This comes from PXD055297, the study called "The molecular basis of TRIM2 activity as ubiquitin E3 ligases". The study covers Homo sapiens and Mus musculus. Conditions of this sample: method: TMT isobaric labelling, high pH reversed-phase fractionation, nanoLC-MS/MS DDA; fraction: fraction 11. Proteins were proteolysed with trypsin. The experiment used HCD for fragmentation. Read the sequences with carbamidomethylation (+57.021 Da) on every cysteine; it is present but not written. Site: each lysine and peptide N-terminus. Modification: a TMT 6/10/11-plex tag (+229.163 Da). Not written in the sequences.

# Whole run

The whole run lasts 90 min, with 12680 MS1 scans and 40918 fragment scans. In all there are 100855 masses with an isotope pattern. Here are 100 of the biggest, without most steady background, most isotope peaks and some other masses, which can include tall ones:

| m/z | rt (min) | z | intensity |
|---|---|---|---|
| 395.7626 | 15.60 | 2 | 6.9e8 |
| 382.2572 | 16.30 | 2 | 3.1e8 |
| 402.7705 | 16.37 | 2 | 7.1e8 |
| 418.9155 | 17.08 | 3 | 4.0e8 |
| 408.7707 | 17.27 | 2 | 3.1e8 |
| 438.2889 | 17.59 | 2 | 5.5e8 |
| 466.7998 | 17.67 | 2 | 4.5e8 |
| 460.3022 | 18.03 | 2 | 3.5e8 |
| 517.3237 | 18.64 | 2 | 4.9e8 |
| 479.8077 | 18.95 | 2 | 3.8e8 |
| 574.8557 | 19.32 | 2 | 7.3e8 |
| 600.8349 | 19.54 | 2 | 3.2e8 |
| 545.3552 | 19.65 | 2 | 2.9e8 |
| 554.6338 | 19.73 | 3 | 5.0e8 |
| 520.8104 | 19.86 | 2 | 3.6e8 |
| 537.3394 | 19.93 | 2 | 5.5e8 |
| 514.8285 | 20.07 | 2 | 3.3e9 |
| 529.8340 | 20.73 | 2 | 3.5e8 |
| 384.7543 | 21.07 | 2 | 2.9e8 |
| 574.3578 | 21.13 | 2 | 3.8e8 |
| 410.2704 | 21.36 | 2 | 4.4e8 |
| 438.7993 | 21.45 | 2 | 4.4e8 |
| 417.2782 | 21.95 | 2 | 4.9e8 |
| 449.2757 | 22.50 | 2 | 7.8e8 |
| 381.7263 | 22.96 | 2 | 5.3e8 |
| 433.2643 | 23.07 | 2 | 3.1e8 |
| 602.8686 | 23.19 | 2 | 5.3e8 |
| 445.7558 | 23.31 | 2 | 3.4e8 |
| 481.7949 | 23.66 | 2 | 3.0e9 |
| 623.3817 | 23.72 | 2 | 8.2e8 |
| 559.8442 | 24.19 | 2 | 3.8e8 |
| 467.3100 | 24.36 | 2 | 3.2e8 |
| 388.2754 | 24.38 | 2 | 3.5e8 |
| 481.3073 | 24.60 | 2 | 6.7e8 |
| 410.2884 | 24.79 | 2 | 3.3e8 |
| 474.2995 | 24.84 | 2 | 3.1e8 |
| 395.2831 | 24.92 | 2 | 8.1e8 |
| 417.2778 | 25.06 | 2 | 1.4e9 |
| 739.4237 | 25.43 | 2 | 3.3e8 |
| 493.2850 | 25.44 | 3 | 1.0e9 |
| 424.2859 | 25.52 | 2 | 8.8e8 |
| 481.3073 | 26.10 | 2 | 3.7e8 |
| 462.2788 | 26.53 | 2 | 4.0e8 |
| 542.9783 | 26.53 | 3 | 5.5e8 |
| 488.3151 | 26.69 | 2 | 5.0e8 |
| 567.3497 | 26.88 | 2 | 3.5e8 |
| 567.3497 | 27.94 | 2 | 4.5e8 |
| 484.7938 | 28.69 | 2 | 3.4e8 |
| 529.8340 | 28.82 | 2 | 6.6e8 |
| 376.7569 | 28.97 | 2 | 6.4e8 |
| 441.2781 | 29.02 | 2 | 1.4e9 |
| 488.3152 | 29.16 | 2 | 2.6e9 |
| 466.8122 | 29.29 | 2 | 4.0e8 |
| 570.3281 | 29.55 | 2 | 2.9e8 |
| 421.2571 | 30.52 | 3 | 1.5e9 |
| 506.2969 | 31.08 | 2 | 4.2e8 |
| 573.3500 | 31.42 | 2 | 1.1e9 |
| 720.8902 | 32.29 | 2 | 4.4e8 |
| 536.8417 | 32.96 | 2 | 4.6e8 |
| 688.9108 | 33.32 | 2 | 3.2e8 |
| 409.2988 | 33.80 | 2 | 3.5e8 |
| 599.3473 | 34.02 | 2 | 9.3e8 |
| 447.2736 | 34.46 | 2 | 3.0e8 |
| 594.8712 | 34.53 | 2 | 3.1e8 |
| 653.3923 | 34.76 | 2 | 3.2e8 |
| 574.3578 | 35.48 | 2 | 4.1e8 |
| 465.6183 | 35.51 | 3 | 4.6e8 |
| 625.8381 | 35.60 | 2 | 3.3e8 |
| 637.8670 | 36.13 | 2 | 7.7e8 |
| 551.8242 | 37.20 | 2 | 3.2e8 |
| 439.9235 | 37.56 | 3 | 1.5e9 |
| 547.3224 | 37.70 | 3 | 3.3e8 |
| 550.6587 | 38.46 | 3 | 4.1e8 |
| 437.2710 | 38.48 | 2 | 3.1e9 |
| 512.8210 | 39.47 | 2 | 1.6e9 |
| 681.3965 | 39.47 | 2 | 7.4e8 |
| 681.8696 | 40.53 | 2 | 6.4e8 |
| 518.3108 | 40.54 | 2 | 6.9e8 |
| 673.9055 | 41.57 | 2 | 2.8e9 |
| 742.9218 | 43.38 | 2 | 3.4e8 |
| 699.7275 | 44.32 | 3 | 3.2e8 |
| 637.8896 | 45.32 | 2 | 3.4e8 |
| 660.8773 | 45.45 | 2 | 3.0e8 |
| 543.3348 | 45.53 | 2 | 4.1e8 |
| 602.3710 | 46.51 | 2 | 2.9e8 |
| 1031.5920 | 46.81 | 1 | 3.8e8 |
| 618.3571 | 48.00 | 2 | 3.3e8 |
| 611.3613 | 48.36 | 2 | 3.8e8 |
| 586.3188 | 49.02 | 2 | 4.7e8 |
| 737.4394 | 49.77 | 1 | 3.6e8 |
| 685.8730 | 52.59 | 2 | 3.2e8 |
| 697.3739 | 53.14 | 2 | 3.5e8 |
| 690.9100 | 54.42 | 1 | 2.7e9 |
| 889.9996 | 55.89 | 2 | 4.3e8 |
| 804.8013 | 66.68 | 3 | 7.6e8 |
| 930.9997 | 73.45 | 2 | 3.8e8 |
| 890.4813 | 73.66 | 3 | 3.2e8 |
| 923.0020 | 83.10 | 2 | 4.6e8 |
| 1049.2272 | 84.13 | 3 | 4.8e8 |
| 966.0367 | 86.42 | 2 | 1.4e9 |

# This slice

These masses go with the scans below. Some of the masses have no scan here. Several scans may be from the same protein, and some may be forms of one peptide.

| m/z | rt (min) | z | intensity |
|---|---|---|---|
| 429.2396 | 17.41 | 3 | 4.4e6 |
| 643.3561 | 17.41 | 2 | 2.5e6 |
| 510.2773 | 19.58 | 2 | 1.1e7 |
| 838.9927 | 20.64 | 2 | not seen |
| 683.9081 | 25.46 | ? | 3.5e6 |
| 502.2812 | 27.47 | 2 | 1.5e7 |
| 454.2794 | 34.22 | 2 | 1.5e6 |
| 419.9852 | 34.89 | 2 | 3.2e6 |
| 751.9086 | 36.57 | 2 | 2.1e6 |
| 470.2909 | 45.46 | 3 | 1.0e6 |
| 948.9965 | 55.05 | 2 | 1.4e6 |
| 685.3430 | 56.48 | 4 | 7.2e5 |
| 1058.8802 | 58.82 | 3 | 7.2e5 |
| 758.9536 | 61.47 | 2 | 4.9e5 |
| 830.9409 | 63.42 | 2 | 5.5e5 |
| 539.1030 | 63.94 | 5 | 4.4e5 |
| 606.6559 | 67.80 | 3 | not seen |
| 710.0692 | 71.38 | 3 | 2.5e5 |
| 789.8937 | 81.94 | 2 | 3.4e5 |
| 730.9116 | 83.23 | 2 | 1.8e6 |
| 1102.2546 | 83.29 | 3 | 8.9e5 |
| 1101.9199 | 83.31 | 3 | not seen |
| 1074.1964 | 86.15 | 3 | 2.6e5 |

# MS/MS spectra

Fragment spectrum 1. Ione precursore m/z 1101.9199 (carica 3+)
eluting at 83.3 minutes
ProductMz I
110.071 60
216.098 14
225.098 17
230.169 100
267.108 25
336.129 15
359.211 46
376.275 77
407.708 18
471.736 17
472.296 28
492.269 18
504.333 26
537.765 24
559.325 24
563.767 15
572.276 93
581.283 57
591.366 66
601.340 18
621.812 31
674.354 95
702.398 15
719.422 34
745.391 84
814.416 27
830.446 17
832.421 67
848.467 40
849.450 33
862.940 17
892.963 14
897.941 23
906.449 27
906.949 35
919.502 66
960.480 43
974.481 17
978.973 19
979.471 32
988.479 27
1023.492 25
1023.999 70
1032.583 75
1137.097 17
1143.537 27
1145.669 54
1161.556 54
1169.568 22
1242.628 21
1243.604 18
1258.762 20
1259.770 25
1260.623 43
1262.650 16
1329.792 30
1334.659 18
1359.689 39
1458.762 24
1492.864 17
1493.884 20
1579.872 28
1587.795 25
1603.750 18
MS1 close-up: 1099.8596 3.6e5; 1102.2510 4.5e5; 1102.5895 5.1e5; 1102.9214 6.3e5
Leading candidate: ELSDASQNSVVVEHSYALLLAEQSQK
Assignment confidence: 99%
Alternative assignments: none found
Fragment assignments:
ion	m/z
y1	376.275
y2	504.333
y3	591.366
y4	719.422
y5	848.467
y6	919.502
y7	1032.583
y8	1145.669
y9	1258.762
y10	1329.792
y11	1492.864
y12	1579.872
b1	359.211
b2	472.296
b3	559.325
b4	674.354
b5	745.391
b6	832.421
b7	960.480
b9	1161.556
b10	1260.623
b11	1359.689
b12	1458.762
b13	1587.795
b14^2	862.940
b15^2	906.449
b17^2	1023.492
y4-NH3	702.398
y5-H2O	830.446
b6-H2O	814.416
b9-H2O	1143.537
b10-NH3	1243.604
b15-NH3^2	897.941
b16-H2O^2	978.973
b16-NH3^2	979.471
int(SQ)	216.098
int(HS)	225.098
int(EH)	267.108
immonium H	110.071
tag ion	230.169
b15^2 isotope	906.949
y9 isotope	1259.770

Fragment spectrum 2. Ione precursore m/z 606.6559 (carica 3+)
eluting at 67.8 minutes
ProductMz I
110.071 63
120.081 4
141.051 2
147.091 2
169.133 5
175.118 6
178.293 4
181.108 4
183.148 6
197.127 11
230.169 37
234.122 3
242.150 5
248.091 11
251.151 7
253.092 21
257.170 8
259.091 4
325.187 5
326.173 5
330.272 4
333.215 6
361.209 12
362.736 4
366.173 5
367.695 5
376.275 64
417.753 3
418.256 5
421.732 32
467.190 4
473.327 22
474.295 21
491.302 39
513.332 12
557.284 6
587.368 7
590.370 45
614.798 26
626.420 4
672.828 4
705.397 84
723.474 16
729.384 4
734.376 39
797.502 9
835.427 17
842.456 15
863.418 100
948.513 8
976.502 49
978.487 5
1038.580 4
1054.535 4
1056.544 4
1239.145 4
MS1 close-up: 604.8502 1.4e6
Leading candidate: MIMEELHDVDK
Assignment confidence: 99%
Alternative assignments: none found
Fragment assignments:
ion	m/z
y1	376.275
y2	491.302
y3	590.370
y4	705.397
y5	842.456
y5^2	421.732
y10^2	729.384
b1	361.209
b2	474.295
b4	734.376
b5	863.418
b6	976.502
b7^2	557.284
b8^2	614.798
a1	333.215
a5	835.427
a6	948.513
int(LH)	251.151
int(HD)	253.092
int(EE)	259.091
int(HDVD)	467.190
immonium H	110.071
tag ion	230.169

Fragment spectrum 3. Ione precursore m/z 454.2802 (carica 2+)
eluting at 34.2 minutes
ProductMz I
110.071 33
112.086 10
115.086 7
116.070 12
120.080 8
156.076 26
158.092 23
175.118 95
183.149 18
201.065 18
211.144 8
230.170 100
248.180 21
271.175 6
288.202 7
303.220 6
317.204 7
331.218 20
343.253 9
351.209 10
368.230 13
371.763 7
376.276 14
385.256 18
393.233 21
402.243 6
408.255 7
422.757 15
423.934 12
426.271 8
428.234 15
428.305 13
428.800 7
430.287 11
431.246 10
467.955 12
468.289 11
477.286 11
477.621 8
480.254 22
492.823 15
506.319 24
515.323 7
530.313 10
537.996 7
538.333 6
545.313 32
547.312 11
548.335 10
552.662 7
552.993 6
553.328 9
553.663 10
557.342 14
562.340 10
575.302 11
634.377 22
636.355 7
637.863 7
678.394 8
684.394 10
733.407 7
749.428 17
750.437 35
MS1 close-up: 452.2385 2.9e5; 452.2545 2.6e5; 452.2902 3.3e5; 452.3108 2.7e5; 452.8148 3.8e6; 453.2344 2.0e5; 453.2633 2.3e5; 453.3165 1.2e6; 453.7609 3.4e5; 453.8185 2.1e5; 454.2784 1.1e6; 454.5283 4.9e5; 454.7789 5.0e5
Leading candidate: unassigned

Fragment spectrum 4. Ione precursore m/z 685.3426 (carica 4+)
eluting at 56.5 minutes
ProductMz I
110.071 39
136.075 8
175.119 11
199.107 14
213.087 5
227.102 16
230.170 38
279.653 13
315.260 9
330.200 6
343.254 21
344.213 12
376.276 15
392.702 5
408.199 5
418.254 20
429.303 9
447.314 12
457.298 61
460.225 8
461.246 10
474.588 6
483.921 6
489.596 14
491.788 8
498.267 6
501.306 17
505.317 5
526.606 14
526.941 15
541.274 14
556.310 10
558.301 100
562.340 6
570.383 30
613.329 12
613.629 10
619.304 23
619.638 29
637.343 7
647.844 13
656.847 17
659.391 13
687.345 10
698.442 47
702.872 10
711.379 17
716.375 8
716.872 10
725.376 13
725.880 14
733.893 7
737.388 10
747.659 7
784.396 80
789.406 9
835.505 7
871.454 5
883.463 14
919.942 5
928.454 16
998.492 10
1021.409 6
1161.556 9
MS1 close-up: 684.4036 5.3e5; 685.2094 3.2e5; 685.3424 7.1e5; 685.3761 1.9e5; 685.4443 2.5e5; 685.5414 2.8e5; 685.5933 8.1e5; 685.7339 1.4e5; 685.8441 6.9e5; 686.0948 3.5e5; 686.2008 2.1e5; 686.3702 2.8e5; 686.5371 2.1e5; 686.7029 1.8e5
Leading candidate: NIIQHFENSHQYDVPEPGTQR
Assignment confidence: 99%
Alternative assignments: none found
Fragment assignments:
ion	m/z
y1	175.119
y4	461.246
y5	558.301
y5^2	279.653
y6	687.345
y7	784.396
y7^2	392.702
y8	883.463
y9	998.492
y10	1161.556
b1	344.213
b2	457.298
b3	570.383
b4	698.442
b5	835.505
b5^2	418.254
b6^2	491.788
b7^2	556.310
b8^2	613.329
b9^2	656.847
b10^2	725.376
b10^3	483.921
b11^2	789.406
b11^3	526.606
b13^2	928.454
b13^3	619.304
y5-NH3	541.274
b9-H2O^2	647.844
b10-H2O^2	716.375
b13-NH3^2	919.942
a2	429.303
int(PE-CO)	199.107
int(PE)	227.102
immonium H	110.071
immonium Y	136.075
tag ion	230.170
b11^3 isotope	526.941
b13^3 isotope	619.638
b10-H2O^2 isotope	716.872
b10^2 isotope	725.880

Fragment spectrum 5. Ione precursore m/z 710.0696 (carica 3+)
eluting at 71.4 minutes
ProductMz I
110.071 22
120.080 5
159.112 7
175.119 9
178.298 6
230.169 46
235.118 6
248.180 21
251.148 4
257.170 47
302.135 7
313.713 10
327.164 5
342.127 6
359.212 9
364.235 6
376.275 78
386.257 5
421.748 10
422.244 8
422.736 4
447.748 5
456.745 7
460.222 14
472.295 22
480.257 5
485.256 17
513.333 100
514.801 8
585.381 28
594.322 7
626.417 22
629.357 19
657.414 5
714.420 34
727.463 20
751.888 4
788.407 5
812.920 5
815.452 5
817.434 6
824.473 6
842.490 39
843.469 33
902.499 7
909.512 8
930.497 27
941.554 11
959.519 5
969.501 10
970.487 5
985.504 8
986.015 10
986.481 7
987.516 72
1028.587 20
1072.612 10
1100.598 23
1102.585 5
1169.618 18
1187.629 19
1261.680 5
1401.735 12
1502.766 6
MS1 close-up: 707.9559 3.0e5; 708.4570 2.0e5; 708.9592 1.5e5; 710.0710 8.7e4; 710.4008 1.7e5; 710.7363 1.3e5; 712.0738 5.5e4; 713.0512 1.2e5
Leading candidate: ELLEESGLSVDTLHK
Assignment confidence: 99%
Alternative assignments: none found
Fragment assignments:
ion	m/z
y1	376.275
y2	513.333
y2^2	257.170
y3	626.417
y3^2	313.713
y4	727.463
y4^2	364.235
y5	842.490
y5^2	421.748
y6	941.554
y7	1028.587
y7^2	514.801
b1	359.212
b2	472.295
b3	585.381
b4	714.420
b5	843.469
b6	930.497
b7	987.516
b8	1100.598
b9	1187.629
b11	1401.735
b12	1502.766
y5-H2O	824.473
b7-H2O	969.501
b9-H2O	1169.618
a6	902.499
a7	959.519
a8	1072.612
int(LH)	251.148
int(SVD)	302.135
int(LLEE)	485.256
immonium H	110.071
tag ion	230.169

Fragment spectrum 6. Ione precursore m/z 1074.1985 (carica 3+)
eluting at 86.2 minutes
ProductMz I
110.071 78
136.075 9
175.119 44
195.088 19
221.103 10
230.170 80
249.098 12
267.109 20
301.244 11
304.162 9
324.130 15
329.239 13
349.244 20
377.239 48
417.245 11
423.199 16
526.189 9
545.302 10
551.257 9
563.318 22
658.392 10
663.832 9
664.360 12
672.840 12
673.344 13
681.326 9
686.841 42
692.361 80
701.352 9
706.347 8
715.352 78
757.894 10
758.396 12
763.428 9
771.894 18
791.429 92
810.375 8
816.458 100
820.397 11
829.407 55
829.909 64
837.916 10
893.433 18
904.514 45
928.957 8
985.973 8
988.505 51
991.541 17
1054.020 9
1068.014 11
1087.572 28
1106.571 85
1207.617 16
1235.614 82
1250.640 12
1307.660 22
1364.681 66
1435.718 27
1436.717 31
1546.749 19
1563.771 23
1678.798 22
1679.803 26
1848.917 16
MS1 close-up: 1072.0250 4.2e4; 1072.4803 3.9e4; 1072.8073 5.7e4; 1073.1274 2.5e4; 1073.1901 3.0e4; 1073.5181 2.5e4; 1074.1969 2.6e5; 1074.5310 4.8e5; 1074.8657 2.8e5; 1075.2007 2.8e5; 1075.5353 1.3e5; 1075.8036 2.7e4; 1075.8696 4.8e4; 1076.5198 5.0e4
Leading candidate: FWEVISDEHGIDQAGGYVGDSALQLER
Assignment confidence: 99%
Alternative assignments: none found
Fragment assignments:
ion	m/z
y1	175.119
y2	304.162
y3	417.245
y4	545.302
y5	658.392
y7	816.458
y9	988.505
y10	1087.572
y11	1250.640
y12	1307.660
y13	1364.681
y14	1435.718
y15	1563.771
y16	1678.798
y18	1848.917
b1	377.239
b2	563.318
b3	692.361
b4	791.429
b5	904.514
b6	991.541
b7	1106.571
b8	1235.614
b9^2	686.841
b10^2	715.352
b11^2	771.894
b12^2	829.407
b13^2	893.433
b14^2	928.957
b16^2	985.973
y15-NH3	1546.749
b10-H2O^2	706.347
b12-H2O^2	820.397
a1	349.244
a3	664.360
a8	1207.617
int(HG)	195.088
int(EH-H2O)	249.098
int(EH)	267.109
int(EHG)	324.130
int(HGID)	423.199
immonium H	110.071
immonium Y	136.075
tag ion	230.170
b12^2 isotope	829.909
y14 isotope	1436.717
y16 isotope	1679.803

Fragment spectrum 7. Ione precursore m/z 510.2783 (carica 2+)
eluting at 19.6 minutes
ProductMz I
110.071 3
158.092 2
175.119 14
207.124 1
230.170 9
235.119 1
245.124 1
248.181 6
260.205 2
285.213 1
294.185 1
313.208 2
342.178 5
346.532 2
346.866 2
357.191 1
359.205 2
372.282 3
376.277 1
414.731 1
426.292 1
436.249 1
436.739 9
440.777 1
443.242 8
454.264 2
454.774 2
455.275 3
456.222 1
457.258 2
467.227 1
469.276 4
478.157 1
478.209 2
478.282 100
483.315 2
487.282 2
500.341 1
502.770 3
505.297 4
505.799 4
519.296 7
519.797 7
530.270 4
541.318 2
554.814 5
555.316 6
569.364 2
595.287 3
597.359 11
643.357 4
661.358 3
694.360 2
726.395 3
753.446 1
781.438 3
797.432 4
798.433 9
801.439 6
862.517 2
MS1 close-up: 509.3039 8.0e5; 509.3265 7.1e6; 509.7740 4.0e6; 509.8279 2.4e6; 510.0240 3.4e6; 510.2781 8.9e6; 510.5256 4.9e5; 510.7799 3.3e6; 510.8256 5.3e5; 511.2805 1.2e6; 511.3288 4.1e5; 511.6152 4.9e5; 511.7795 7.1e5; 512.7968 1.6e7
Leading candidate: M(+15.99)LGNPSR
Assignment confidence: 90%
Alternative assignments: none found
Fragment assignments:
ion	m/z
y1	175.119
y3	359.205
y5	530.270
y6	643.357
b4	661.358
y1-NH3	158.092
y2-NH3	245.124
y3-NH3	342.178
y4-NH3	456.222
b2-CH4SO	426.292
b3-CH4SO	483.315
b4-CH4SO	597.359
b6-CH4SO	781.438
parent-CH4SO^2	478.282
tag ion	230.170

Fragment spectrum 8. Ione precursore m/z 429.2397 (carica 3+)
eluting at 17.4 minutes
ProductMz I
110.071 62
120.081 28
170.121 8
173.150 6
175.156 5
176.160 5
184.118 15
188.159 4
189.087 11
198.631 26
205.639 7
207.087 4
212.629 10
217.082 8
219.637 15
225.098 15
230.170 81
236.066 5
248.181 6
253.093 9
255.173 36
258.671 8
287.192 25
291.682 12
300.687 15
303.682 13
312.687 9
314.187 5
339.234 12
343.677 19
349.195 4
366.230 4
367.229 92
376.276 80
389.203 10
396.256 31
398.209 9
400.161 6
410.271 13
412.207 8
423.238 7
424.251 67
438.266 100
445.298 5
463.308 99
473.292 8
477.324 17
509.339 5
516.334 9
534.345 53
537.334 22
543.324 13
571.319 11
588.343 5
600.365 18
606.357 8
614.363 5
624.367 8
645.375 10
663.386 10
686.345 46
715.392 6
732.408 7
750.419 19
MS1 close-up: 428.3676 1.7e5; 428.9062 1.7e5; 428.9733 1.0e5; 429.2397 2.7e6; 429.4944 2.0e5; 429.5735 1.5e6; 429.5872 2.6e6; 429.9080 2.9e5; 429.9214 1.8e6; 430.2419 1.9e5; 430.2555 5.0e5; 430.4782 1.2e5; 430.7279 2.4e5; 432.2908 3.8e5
Leading candidate: GHFDHSK
Assignment confidence: 99%
Alternative assignments: none found
Fragment assignments:
ion	m/z
y1	376.276
y2	463.308
y3	600.365
y3^2	300.687
y4	715.392
b1	287.192
b2	424.251
b2^2	212.629
b3	571.319
b4	686.345
b4^2	343.677
b5^2	412.207
y2-H2O	445.298
y3-H2O^2	291.682
y4-H2O^2	349.195
a2	396.256
a3	543.324
parent-H2O^3	423.238
int(HS-H2O)	207.087
int(HS)	225.098
int(DH)	253.093
int(HFD)	400.161
immonium H	110.071
immonium F	120.081
tag ion	230.170

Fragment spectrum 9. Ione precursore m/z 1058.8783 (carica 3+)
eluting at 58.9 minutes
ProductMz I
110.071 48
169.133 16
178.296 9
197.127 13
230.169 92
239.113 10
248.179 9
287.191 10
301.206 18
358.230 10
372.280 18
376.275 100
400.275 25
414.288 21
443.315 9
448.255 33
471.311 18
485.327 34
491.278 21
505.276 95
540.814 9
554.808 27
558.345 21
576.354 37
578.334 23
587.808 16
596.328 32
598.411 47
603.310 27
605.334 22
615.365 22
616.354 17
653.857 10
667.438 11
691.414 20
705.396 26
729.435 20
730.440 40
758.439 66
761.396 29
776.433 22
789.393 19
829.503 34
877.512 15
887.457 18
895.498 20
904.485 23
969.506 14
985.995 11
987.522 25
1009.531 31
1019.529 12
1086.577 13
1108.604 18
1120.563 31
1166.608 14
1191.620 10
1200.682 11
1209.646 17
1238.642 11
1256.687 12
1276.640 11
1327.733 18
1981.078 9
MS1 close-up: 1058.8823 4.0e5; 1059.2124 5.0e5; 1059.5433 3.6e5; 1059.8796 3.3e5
Leading candidate: AIALCHNVTPVYESNGVTDQAEAEK
Assignment confidence: 99%
Alternative assignments: none found
Fragment assignments:
ion	m/z
y1	376.275
y3	576.354
y4	705.396
y5	776.433
y6	904.485
y8	1120.563
y10	1276.640
b1	301.206
b2	414.288
b3	485.327
b4	598.411
b5	758.439
b6	895.498
b6^2	448.255
b7	1009.531
b7^2	505.276
b8	1108.604
b8^2	554.808
b9	1209.646
b9^2	605.334
b10^2	653.857
y3-H2O	558.345
y6-NH3	887.457
b9-H2O^2	596.328
int(PV-CO)	169.133
int(PV)	197.127
immonium H	110.071
tag ion	230.169
Further peaks fit a co-eluting peptide: GIASGPTSSVLGAHTENQASSDSVLSDK, 3+, precursor 1058.55. Ions: b2 400.275, b3 471.311, y3 578.334, b5 615.365, y4 691.414, y6 877.512, b9 987.522, y9 1166.608, b13 1327.733

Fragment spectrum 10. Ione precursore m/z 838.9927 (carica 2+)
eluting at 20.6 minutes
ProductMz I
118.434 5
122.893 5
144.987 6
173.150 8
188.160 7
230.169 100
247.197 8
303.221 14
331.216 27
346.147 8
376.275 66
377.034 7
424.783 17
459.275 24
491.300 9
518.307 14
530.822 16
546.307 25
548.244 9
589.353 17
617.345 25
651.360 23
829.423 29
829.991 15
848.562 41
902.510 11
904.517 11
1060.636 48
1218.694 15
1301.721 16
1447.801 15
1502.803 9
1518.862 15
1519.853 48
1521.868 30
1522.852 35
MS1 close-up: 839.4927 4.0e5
Leading candidate: TQSAPDKDK
Assignment confidence: 99%
Alternative assignments: none found
Fragment assignments:
ion	m/z
y1	376.275
y2	491.300
y3	848.562
y5	1060.636
y5^2	530.822
y7	1218.694
b1	331.216
b2	459.275
b3	546.307
b4	617.345
b6	829.423
b8	1301.721
b8^2	651.360
a1	303.221
a3	518.307
a4	589.353
parent-H2O^2	829.991
tag ion	230.169

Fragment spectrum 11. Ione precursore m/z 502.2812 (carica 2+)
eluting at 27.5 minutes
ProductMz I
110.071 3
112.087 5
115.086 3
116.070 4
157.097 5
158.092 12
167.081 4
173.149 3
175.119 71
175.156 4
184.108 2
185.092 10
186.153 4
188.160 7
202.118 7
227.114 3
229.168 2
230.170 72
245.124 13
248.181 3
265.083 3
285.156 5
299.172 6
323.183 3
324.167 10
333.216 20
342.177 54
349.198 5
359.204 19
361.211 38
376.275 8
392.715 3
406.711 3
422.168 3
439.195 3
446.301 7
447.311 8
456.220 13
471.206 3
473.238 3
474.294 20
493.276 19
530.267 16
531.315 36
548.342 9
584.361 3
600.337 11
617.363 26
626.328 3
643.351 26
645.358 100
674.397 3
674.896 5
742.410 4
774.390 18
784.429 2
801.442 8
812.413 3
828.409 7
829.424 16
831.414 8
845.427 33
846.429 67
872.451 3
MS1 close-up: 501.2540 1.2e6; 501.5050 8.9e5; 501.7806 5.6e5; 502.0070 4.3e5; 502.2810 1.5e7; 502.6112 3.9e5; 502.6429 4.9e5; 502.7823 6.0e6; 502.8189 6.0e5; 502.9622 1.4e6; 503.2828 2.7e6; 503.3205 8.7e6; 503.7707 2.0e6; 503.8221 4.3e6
Compared with scan 7, this peptide measures about 15.99 Da lighter. Shared peaks include scan 7's y1, y3, y5 and y6. Moved by the same mass: scan 7's b4 to 645.358.
Leading candidate: MLGNPSR
Assignment confidence: 99%
Alternative assignments: none found
Fragment assignments:
ion	m/z
y1	175.119
y3	359.204
y5	530.267
y6	643.351
b1	361.211
b2	474.294
b3	531.315
b4	645.358
b5	742.410
y1-NH3	158.092
y2-NH3	245.124
y3-NH3	342.177
y4-NH3	456.220
y6-NH3	626.328
b6-NH3	812.413
a1	333.216
a2	446.301
a4	617.363
parent-H2O^2	493.276
int(PS-CO)	157.097
int(PS-H2O)	167.081
int(PS)	185.092
int(LGN)	285.156
immonium R-NH3	112.087
tag ion	230.170

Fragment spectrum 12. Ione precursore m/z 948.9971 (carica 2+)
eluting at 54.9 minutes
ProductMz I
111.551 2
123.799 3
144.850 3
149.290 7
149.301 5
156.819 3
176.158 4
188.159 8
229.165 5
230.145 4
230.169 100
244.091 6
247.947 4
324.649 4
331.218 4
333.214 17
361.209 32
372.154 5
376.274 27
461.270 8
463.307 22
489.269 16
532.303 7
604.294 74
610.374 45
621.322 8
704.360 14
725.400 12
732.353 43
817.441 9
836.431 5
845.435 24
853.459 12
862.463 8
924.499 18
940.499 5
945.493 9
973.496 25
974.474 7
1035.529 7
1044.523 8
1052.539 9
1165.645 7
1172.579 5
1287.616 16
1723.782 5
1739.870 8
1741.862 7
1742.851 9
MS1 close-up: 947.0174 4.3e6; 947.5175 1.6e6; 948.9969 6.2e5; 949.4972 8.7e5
Leading candidate: MQDQLQAQDFSK
Assignment confidence: 99%
Alternative assignments: none found
Fragment assignments:
ion	m/z
y1	376.274
y2	463.307
y3	610.374
y4	725.400
y5	853.459
y6	924.499
y8	1165.645
b1	361.209
b2	489.269
b3	604.294
b4	732.353
b5	845.435
b6	973.496
b7	1044.523
b8	1172.579
b9	1287.616
y5-NH3	836.431
y7-NH3	1035.529
a1	333.214
a2	461.270
a4	704.360
a5	817.441
a6	945.493
int(QD)	244.091
tag ion	230.169

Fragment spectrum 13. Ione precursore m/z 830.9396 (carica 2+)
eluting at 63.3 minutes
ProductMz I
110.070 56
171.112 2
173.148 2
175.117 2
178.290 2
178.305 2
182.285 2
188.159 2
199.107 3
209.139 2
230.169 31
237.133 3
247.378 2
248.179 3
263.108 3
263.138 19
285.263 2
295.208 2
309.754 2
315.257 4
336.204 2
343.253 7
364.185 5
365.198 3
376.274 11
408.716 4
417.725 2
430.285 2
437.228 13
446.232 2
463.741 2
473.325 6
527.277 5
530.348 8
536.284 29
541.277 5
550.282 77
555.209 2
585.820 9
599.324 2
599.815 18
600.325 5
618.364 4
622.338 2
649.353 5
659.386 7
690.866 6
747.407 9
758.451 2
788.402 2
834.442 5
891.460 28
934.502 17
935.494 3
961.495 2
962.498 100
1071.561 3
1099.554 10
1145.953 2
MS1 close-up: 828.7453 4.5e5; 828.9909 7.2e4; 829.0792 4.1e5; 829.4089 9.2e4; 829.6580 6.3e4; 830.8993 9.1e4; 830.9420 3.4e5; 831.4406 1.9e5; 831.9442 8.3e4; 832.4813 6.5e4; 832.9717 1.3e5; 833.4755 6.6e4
Leading candidate: LSSTESGAHVVTPF
Assignment confidence: 99%
Alternative assignments: none found
Fragment assignments:
ion	m/z
y2	263.138
y3	364.185
b1	343.253
b2	430.285
b4	618.364
b5	747.407
b6	834.442
b7	891.460
b8	962.498
b9	1099.554
b9^2	550.282
b10^2	599.815
b11^2	649.353
b9-H2O^2	541.277
b12-H2O^2	690.866
a1	315.257
a8	934.502
a9	1071.561
int(TP-CO)	171.112
int(TP)	199.107
int(HV-CO)	209.139
int(HV)	237.133
int(HVV)	336.204
immonium H	110.070
tag ion	230.169

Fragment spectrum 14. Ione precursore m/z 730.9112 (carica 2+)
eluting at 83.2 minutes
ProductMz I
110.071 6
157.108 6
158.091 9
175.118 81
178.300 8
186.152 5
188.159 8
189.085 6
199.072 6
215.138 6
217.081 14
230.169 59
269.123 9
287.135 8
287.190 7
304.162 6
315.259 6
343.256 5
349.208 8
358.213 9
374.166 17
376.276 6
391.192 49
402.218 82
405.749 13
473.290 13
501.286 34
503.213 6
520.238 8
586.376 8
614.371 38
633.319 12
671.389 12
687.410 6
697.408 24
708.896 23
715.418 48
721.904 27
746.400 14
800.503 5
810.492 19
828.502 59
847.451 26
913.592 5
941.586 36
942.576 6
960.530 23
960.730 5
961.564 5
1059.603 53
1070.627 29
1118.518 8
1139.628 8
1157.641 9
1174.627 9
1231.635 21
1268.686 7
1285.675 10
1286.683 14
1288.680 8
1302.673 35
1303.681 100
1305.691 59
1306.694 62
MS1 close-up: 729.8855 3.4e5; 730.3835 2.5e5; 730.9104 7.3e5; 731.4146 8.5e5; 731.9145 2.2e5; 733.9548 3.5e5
Leading candidate: GDVLTLLESER
Assignment confidence: 99%
Alternative assignments: none found
Fragment assignments:
ion	m/z
y1	175.118
y2	304.162
y3	391.192
y4	520.238
y5	633.319
y6	746.400
y7	847.451
y8	960.530
y9	1059.603
y10	1174.627
b1	287.190
b2	402.218
b3	501.286
b4	614.371
b5	715.418
b6	828.502
b7	941.586
b8	1070.627
y1-H2O	157.108
y1-NH3	158.091
y2-NH3	287.135
y3-NH3	374.166
y4-NH3	503.213
b5-H2O	697.408
b6-H2O	810.492
b10-H2O	1268.686
a3	473.290
a4	586.376
a6	800.503
a7	913.592
parent-H2O^2	721.904
int(ES-CO)	189.085
int(ES-H2O)	199.072
int(LT)	215.138
int(ES)	217.081
tag ion	230.169

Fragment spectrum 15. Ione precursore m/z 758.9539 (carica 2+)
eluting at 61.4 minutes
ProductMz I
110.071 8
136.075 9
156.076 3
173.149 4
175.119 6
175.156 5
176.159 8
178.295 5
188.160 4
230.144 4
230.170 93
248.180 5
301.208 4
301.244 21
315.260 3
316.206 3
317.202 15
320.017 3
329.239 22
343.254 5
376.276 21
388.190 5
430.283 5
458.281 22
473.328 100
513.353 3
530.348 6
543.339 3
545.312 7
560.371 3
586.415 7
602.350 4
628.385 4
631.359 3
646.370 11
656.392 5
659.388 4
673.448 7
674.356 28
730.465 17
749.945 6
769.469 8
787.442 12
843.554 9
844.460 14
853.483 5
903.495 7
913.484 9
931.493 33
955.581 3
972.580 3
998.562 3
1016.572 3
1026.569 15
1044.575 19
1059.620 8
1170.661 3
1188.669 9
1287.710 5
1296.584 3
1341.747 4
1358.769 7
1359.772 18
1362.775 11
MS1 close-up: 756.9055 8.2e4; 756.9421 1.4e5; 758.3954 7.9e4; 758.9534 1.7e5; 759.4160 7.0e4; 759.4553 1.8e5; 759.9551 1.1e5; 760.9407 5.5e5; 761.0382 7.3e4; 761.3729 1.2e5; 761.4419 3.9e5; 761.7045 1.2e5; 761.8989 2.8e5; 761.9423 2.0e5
Leading candidate: VESELGSLPK
Assignment confidence: 99%
Alternative assignments: none found
Fragment assignments:
ion	m/z
y1	376.276
y2	473.328
y3	586.415
y4	673.448
y5	730.465
y6	843.554
y8	1059.620
y9	1188.669
b1	329.239
b2	458.281
b3	545.312
b4	674.356
b5	787.442
b6	844.460
b7	931.493
b8	1044.575
y9-H2O	1170.661
b7-H2O	913.484
b8-H2O	1026.569
a1	301.244
a2	430.283
a7	903.495
parent-H2O^2	749.945
tag ion	230.170

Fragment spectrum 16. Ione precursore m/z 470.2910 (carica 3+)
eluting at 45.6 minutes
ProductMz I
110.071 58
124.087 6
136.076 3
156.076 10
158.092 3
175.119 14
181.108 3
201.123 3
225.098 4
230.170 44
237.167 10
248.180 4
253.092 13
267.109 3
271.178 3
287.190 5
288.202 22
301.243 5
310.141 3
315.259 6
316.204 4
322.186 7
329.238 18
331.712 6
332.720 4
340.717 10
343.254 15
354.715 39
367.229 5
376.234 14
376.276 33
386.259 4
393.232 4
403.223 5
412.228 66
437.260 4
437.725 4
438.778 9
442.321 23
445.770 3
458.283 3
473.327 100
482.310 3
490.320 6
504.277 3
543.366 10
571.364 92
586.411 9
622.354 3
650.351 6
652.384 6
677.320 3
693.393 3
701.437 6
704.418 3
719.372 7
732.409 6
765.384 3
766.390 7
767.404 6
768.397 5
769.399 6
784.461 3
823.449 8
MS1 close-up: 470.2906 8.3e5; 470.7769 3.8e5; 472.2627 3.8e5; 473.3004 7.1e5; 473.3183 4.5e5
Leading candidate: VLEHDLPK
Assignment confidence: 99%
Alternative assignments: none found
Fragment assignments:
ion	m/z
y1	376.276
y2	473.327
y2^2	237.167
y3	586.411
y4	701.437
b1	329.238
b2	442.321
b3	571.364
b4^2	354.715
b5	823.449
b5^2	412.228
b5-H2O^2	403.223
a1	301.243
a3	543.366
int(HD-CO)	225.098
int(HD)	253.092
int(EH)	267.109
immonium H	110.071
tag ion	230.170

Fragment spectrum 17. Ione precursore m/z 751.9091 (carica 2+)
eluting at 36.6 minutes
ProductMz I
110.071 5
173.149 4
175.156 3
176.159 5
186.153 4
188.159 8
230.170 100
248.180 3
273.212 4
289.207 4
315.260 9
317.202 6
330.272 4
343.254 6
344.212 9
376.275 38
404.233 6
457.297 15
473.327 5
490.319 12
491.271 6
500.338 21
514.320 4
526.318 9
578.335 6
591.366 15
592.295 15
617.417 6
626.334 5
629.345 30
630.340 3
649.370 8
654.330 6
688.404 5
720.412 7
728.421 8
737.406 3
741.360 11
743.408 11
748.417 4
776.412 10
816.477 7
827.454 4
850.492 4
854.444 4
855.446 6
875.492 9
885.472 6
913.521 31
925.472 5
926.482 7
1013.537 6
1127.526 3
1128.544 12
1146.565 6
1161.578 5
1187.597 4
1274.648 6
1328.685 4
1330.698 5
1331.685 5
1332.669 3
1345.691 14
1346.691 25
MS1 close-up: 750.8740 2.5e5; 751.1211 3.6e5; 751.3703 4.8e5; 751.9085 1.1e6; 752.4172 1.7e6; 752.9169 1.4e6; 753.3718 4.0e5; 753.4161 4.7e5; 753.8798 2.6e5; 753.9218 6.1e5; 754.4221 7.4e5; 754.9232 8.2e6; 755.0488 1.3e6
Leading candidate: SSSYSLASDK
Assignment confidence: 99%
Alternative assignments: none found
Fragment assignments:
ion	m/z
y1	376.275
y3	578.335
y4	649.370
b1	317.202
b2	404.233
b3	491.271
b4	654.330
b5	741.360
b6	854.444
b7	925.472
b9	1127.526
a1	289.207
a4	626.334
tag ion	230.170
Further peaks fit a co-eluting peptide: LGNDFHTNK, 2+, precursor 752.42. Ions: y2 490.319, b3 514.320, y3 591.366, b4 629.345, y4 728.421, b5 776.412, y5 875.492, y8 1161.578

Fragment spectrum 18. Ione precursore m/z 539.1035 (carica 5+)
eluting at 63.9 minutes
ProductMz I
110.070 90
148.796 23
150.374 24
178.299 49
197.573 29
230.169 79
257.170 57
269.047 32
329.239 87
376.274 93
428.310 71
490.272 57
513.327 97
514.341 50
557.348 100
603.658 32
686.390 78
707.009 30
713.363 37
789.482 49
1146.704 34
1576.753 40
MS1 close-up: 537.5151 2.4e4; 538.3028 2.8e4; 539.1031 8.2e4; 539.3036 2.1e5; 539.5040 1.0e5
Leading candidate: VVEELEDRPELQHVYLHK
Assignment confidence: 90%
Alternative assignments: none found
Fragment assignments:
ion	m/z
y1	376.274
y2	513.327
y2^2	257.170
y4	789.482
b1	329.239
b2	428.310
b3	557.348
b4	686.390
b10^2	713.363
immonium H	110.070
tag ion	230.169

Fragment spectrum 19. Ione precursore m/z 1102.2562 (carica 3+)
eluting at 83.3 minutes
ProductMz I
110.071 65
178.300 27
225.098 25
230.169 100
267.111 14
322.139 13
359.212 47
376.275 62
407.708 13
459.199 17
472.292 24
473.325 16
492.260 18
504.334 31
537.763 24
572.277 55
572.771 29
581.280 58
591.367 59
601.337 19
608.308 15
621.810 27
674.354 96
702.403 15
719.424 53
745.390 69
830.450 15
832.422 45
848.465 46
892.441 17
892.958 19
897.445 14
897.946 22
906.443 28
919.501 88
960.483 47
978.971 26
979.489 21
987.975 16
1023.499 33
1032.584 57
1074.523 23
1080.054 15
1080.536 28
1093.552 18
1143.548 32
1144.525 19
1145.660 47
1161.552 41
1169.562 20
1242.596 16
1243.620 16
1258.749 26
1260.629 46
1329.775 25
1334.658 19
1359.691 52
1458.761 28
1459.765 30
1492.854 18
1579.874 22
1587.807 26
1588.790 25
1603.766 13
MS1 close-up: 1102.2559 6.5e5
Leading candidate: ELSDASQNSVVVEHSYALLLAEQSQK as its M+1 isotope
Assignment confidence: 99%
Alternative assignments: none found
Fragment assignments:
ion	m/z
y1	376.275
y2	504.334
y3	591.367
y4	719.424
y5	848.465
y6	919.501
y7	1032.584
y8	1145.660
y9	1258.749
y10	1329.775
y11	1492.854
y12	1579.874
b1	359.212
b2	472.292
b4	674.354
b5	745.390
b6	832.422
b7	960.483
b8	1074.523
b9	1161.552
b10	1260.629
b11	1359.691
b12	1458.761
b13	1587.807
b15^2	906.443
b16^2	987.975
b17^2	1023.499
b18^2	1080.054
y4-NH3	702.403
y5-H2O	830.450
b9-H2O	1143.548
b9-NH3	1144.525
b10-H2O	1242.596
b15-H2O^2	897.445
b15-NH3^2	897.946
b16-H2O^2	978.971
int(HS)	225.098
int(SYA)	322.139
int(HSYA)	459.199
immonium H	110.071
tag ion	230.169
b12 isotope	1459.765

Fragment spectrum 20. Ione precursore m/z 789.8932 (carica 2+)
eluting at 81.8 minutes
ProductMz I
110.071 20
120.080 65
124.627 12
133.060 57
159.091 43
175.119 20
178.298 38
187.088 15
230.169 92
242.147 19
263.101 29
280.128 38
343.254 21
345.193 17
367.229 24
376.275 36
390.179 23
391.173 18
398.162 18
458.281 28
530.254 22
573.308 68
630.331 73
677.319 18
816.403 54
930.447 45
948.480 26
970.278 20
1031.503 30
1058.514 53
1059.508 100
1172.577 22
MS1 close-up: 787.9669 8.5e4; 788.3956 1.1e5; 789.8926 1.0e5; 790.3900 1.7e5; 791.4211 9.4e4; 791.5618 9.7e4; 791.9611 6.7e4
Leading candidate: LDDGWNQIQFN
Assignment confidence: 99%
Alternative assignments: none found
Fragment assignments:
ion	m/z
y1	133.060
y2	280.128
b1	343.254
b2	458.281
b3	573.308
b4	630.331
b5	816.403
b6	930.447
b7	1058.514
y2-NH3	263.101
y3-H2O	390.179
int(QI)	242.147
immonium F	120.080
immonium W	159.091
tag ion	230.169

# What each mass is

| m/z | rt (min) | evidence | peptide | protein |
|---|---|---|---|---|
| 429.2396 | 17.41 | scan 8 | GHFDHSK | Surf1 |
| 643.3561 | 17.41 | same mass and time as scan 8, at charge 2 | GHFDHSK | Surf1 |
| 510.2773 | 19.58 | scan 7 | M(+15.99)LGNPSR | Fkbp8 |
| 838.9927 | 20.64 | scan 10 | TQSAPDKDK | Arhgef11 |
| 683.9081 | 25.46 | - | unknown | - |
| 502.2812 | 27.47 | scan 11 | MLGNPSR | Fkbp8 |
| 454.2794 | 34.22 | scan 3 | unknown | - |
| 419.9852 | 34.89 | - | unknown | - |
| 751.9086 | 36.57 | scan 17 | SSSYSLASDK | Tasor2 |
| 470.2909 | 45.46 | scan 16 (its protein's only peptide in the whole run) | VLEHDLPK | Frmd4b (rests on one peptide) |
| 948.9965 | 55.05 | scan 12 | MQDQLQAQDFSK | Ehd3 |
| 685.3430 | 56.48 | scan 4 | NIIQHFENSHQYDVPEPGTQR | Arhgef11 |
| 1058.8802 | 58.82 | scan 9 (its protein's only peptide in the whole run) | AIALCHNVTPVYESNGVTDQAEAEK | Atp9a (rests on one peptide) |
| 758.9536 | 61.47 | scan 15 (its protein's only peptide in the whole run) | VESELGSLPK | Pxmp2 (rests on one peptide) |
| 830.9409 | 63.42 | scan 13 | LSSTESGAHVVTPF | Surf1 |
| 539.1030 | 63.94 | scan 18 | VVEELEDRPELQHVYLHK | Vps41 |
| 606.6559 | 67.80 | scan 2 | MIMEELHDVDK | Vps41 |
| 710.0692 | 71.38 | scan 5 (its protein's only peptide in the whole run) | ELLEESGLSVDTLHK | Nudt1 (rests on one peptide) |
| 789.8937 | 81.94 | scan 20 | LDDGWNQIQFN | Cfap20 |
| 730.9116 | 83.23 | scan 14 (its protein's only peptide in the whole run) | GDVLTLLESER | Rps28 (rests on one peptide) |
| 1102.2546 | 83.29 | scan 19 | ELSDASQNSVVVEHSYALLLAEQSQK as its M+1 isotope | Tasor2 |
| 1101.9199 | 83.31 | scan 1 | ELSDASQNSVVVEHSYALLLAEQSQK | Tasor2 |
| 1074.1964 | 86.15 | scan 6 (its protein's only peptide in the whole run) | FWEVISDEHGIDQAGGYVGDSALQLER | Tubb6 (rests on one peptide) |

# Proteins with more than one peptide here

- Scans 1, 17 and 19: 2 peptides of Protein TASOR 2 (Tasor2, Q5DTT3). These scans cover residues 634-659 and 1161-1170 of its 2382 residues.
- Scans 2 and 18: 2 peptides of Vacuolar protein sorting-associated protein 41 homolog (Vps41, Q5KU39). These scans cover residues 582-599 and 671-681 of its 853 residues.
- Scans 4 and 10: 2 peptides of Rho guanine nucleotide exchange factor 11 (Arhgef11, Q68FM7). These scans cover residues 539-547 and 597-617 of its 1552 residues.
- Scans 8 and 13: 2 peptides of Surfeit locus protein 1 (Surf1, P09925). These scans cover residues 131-137 and 159-172 of its 306 residues.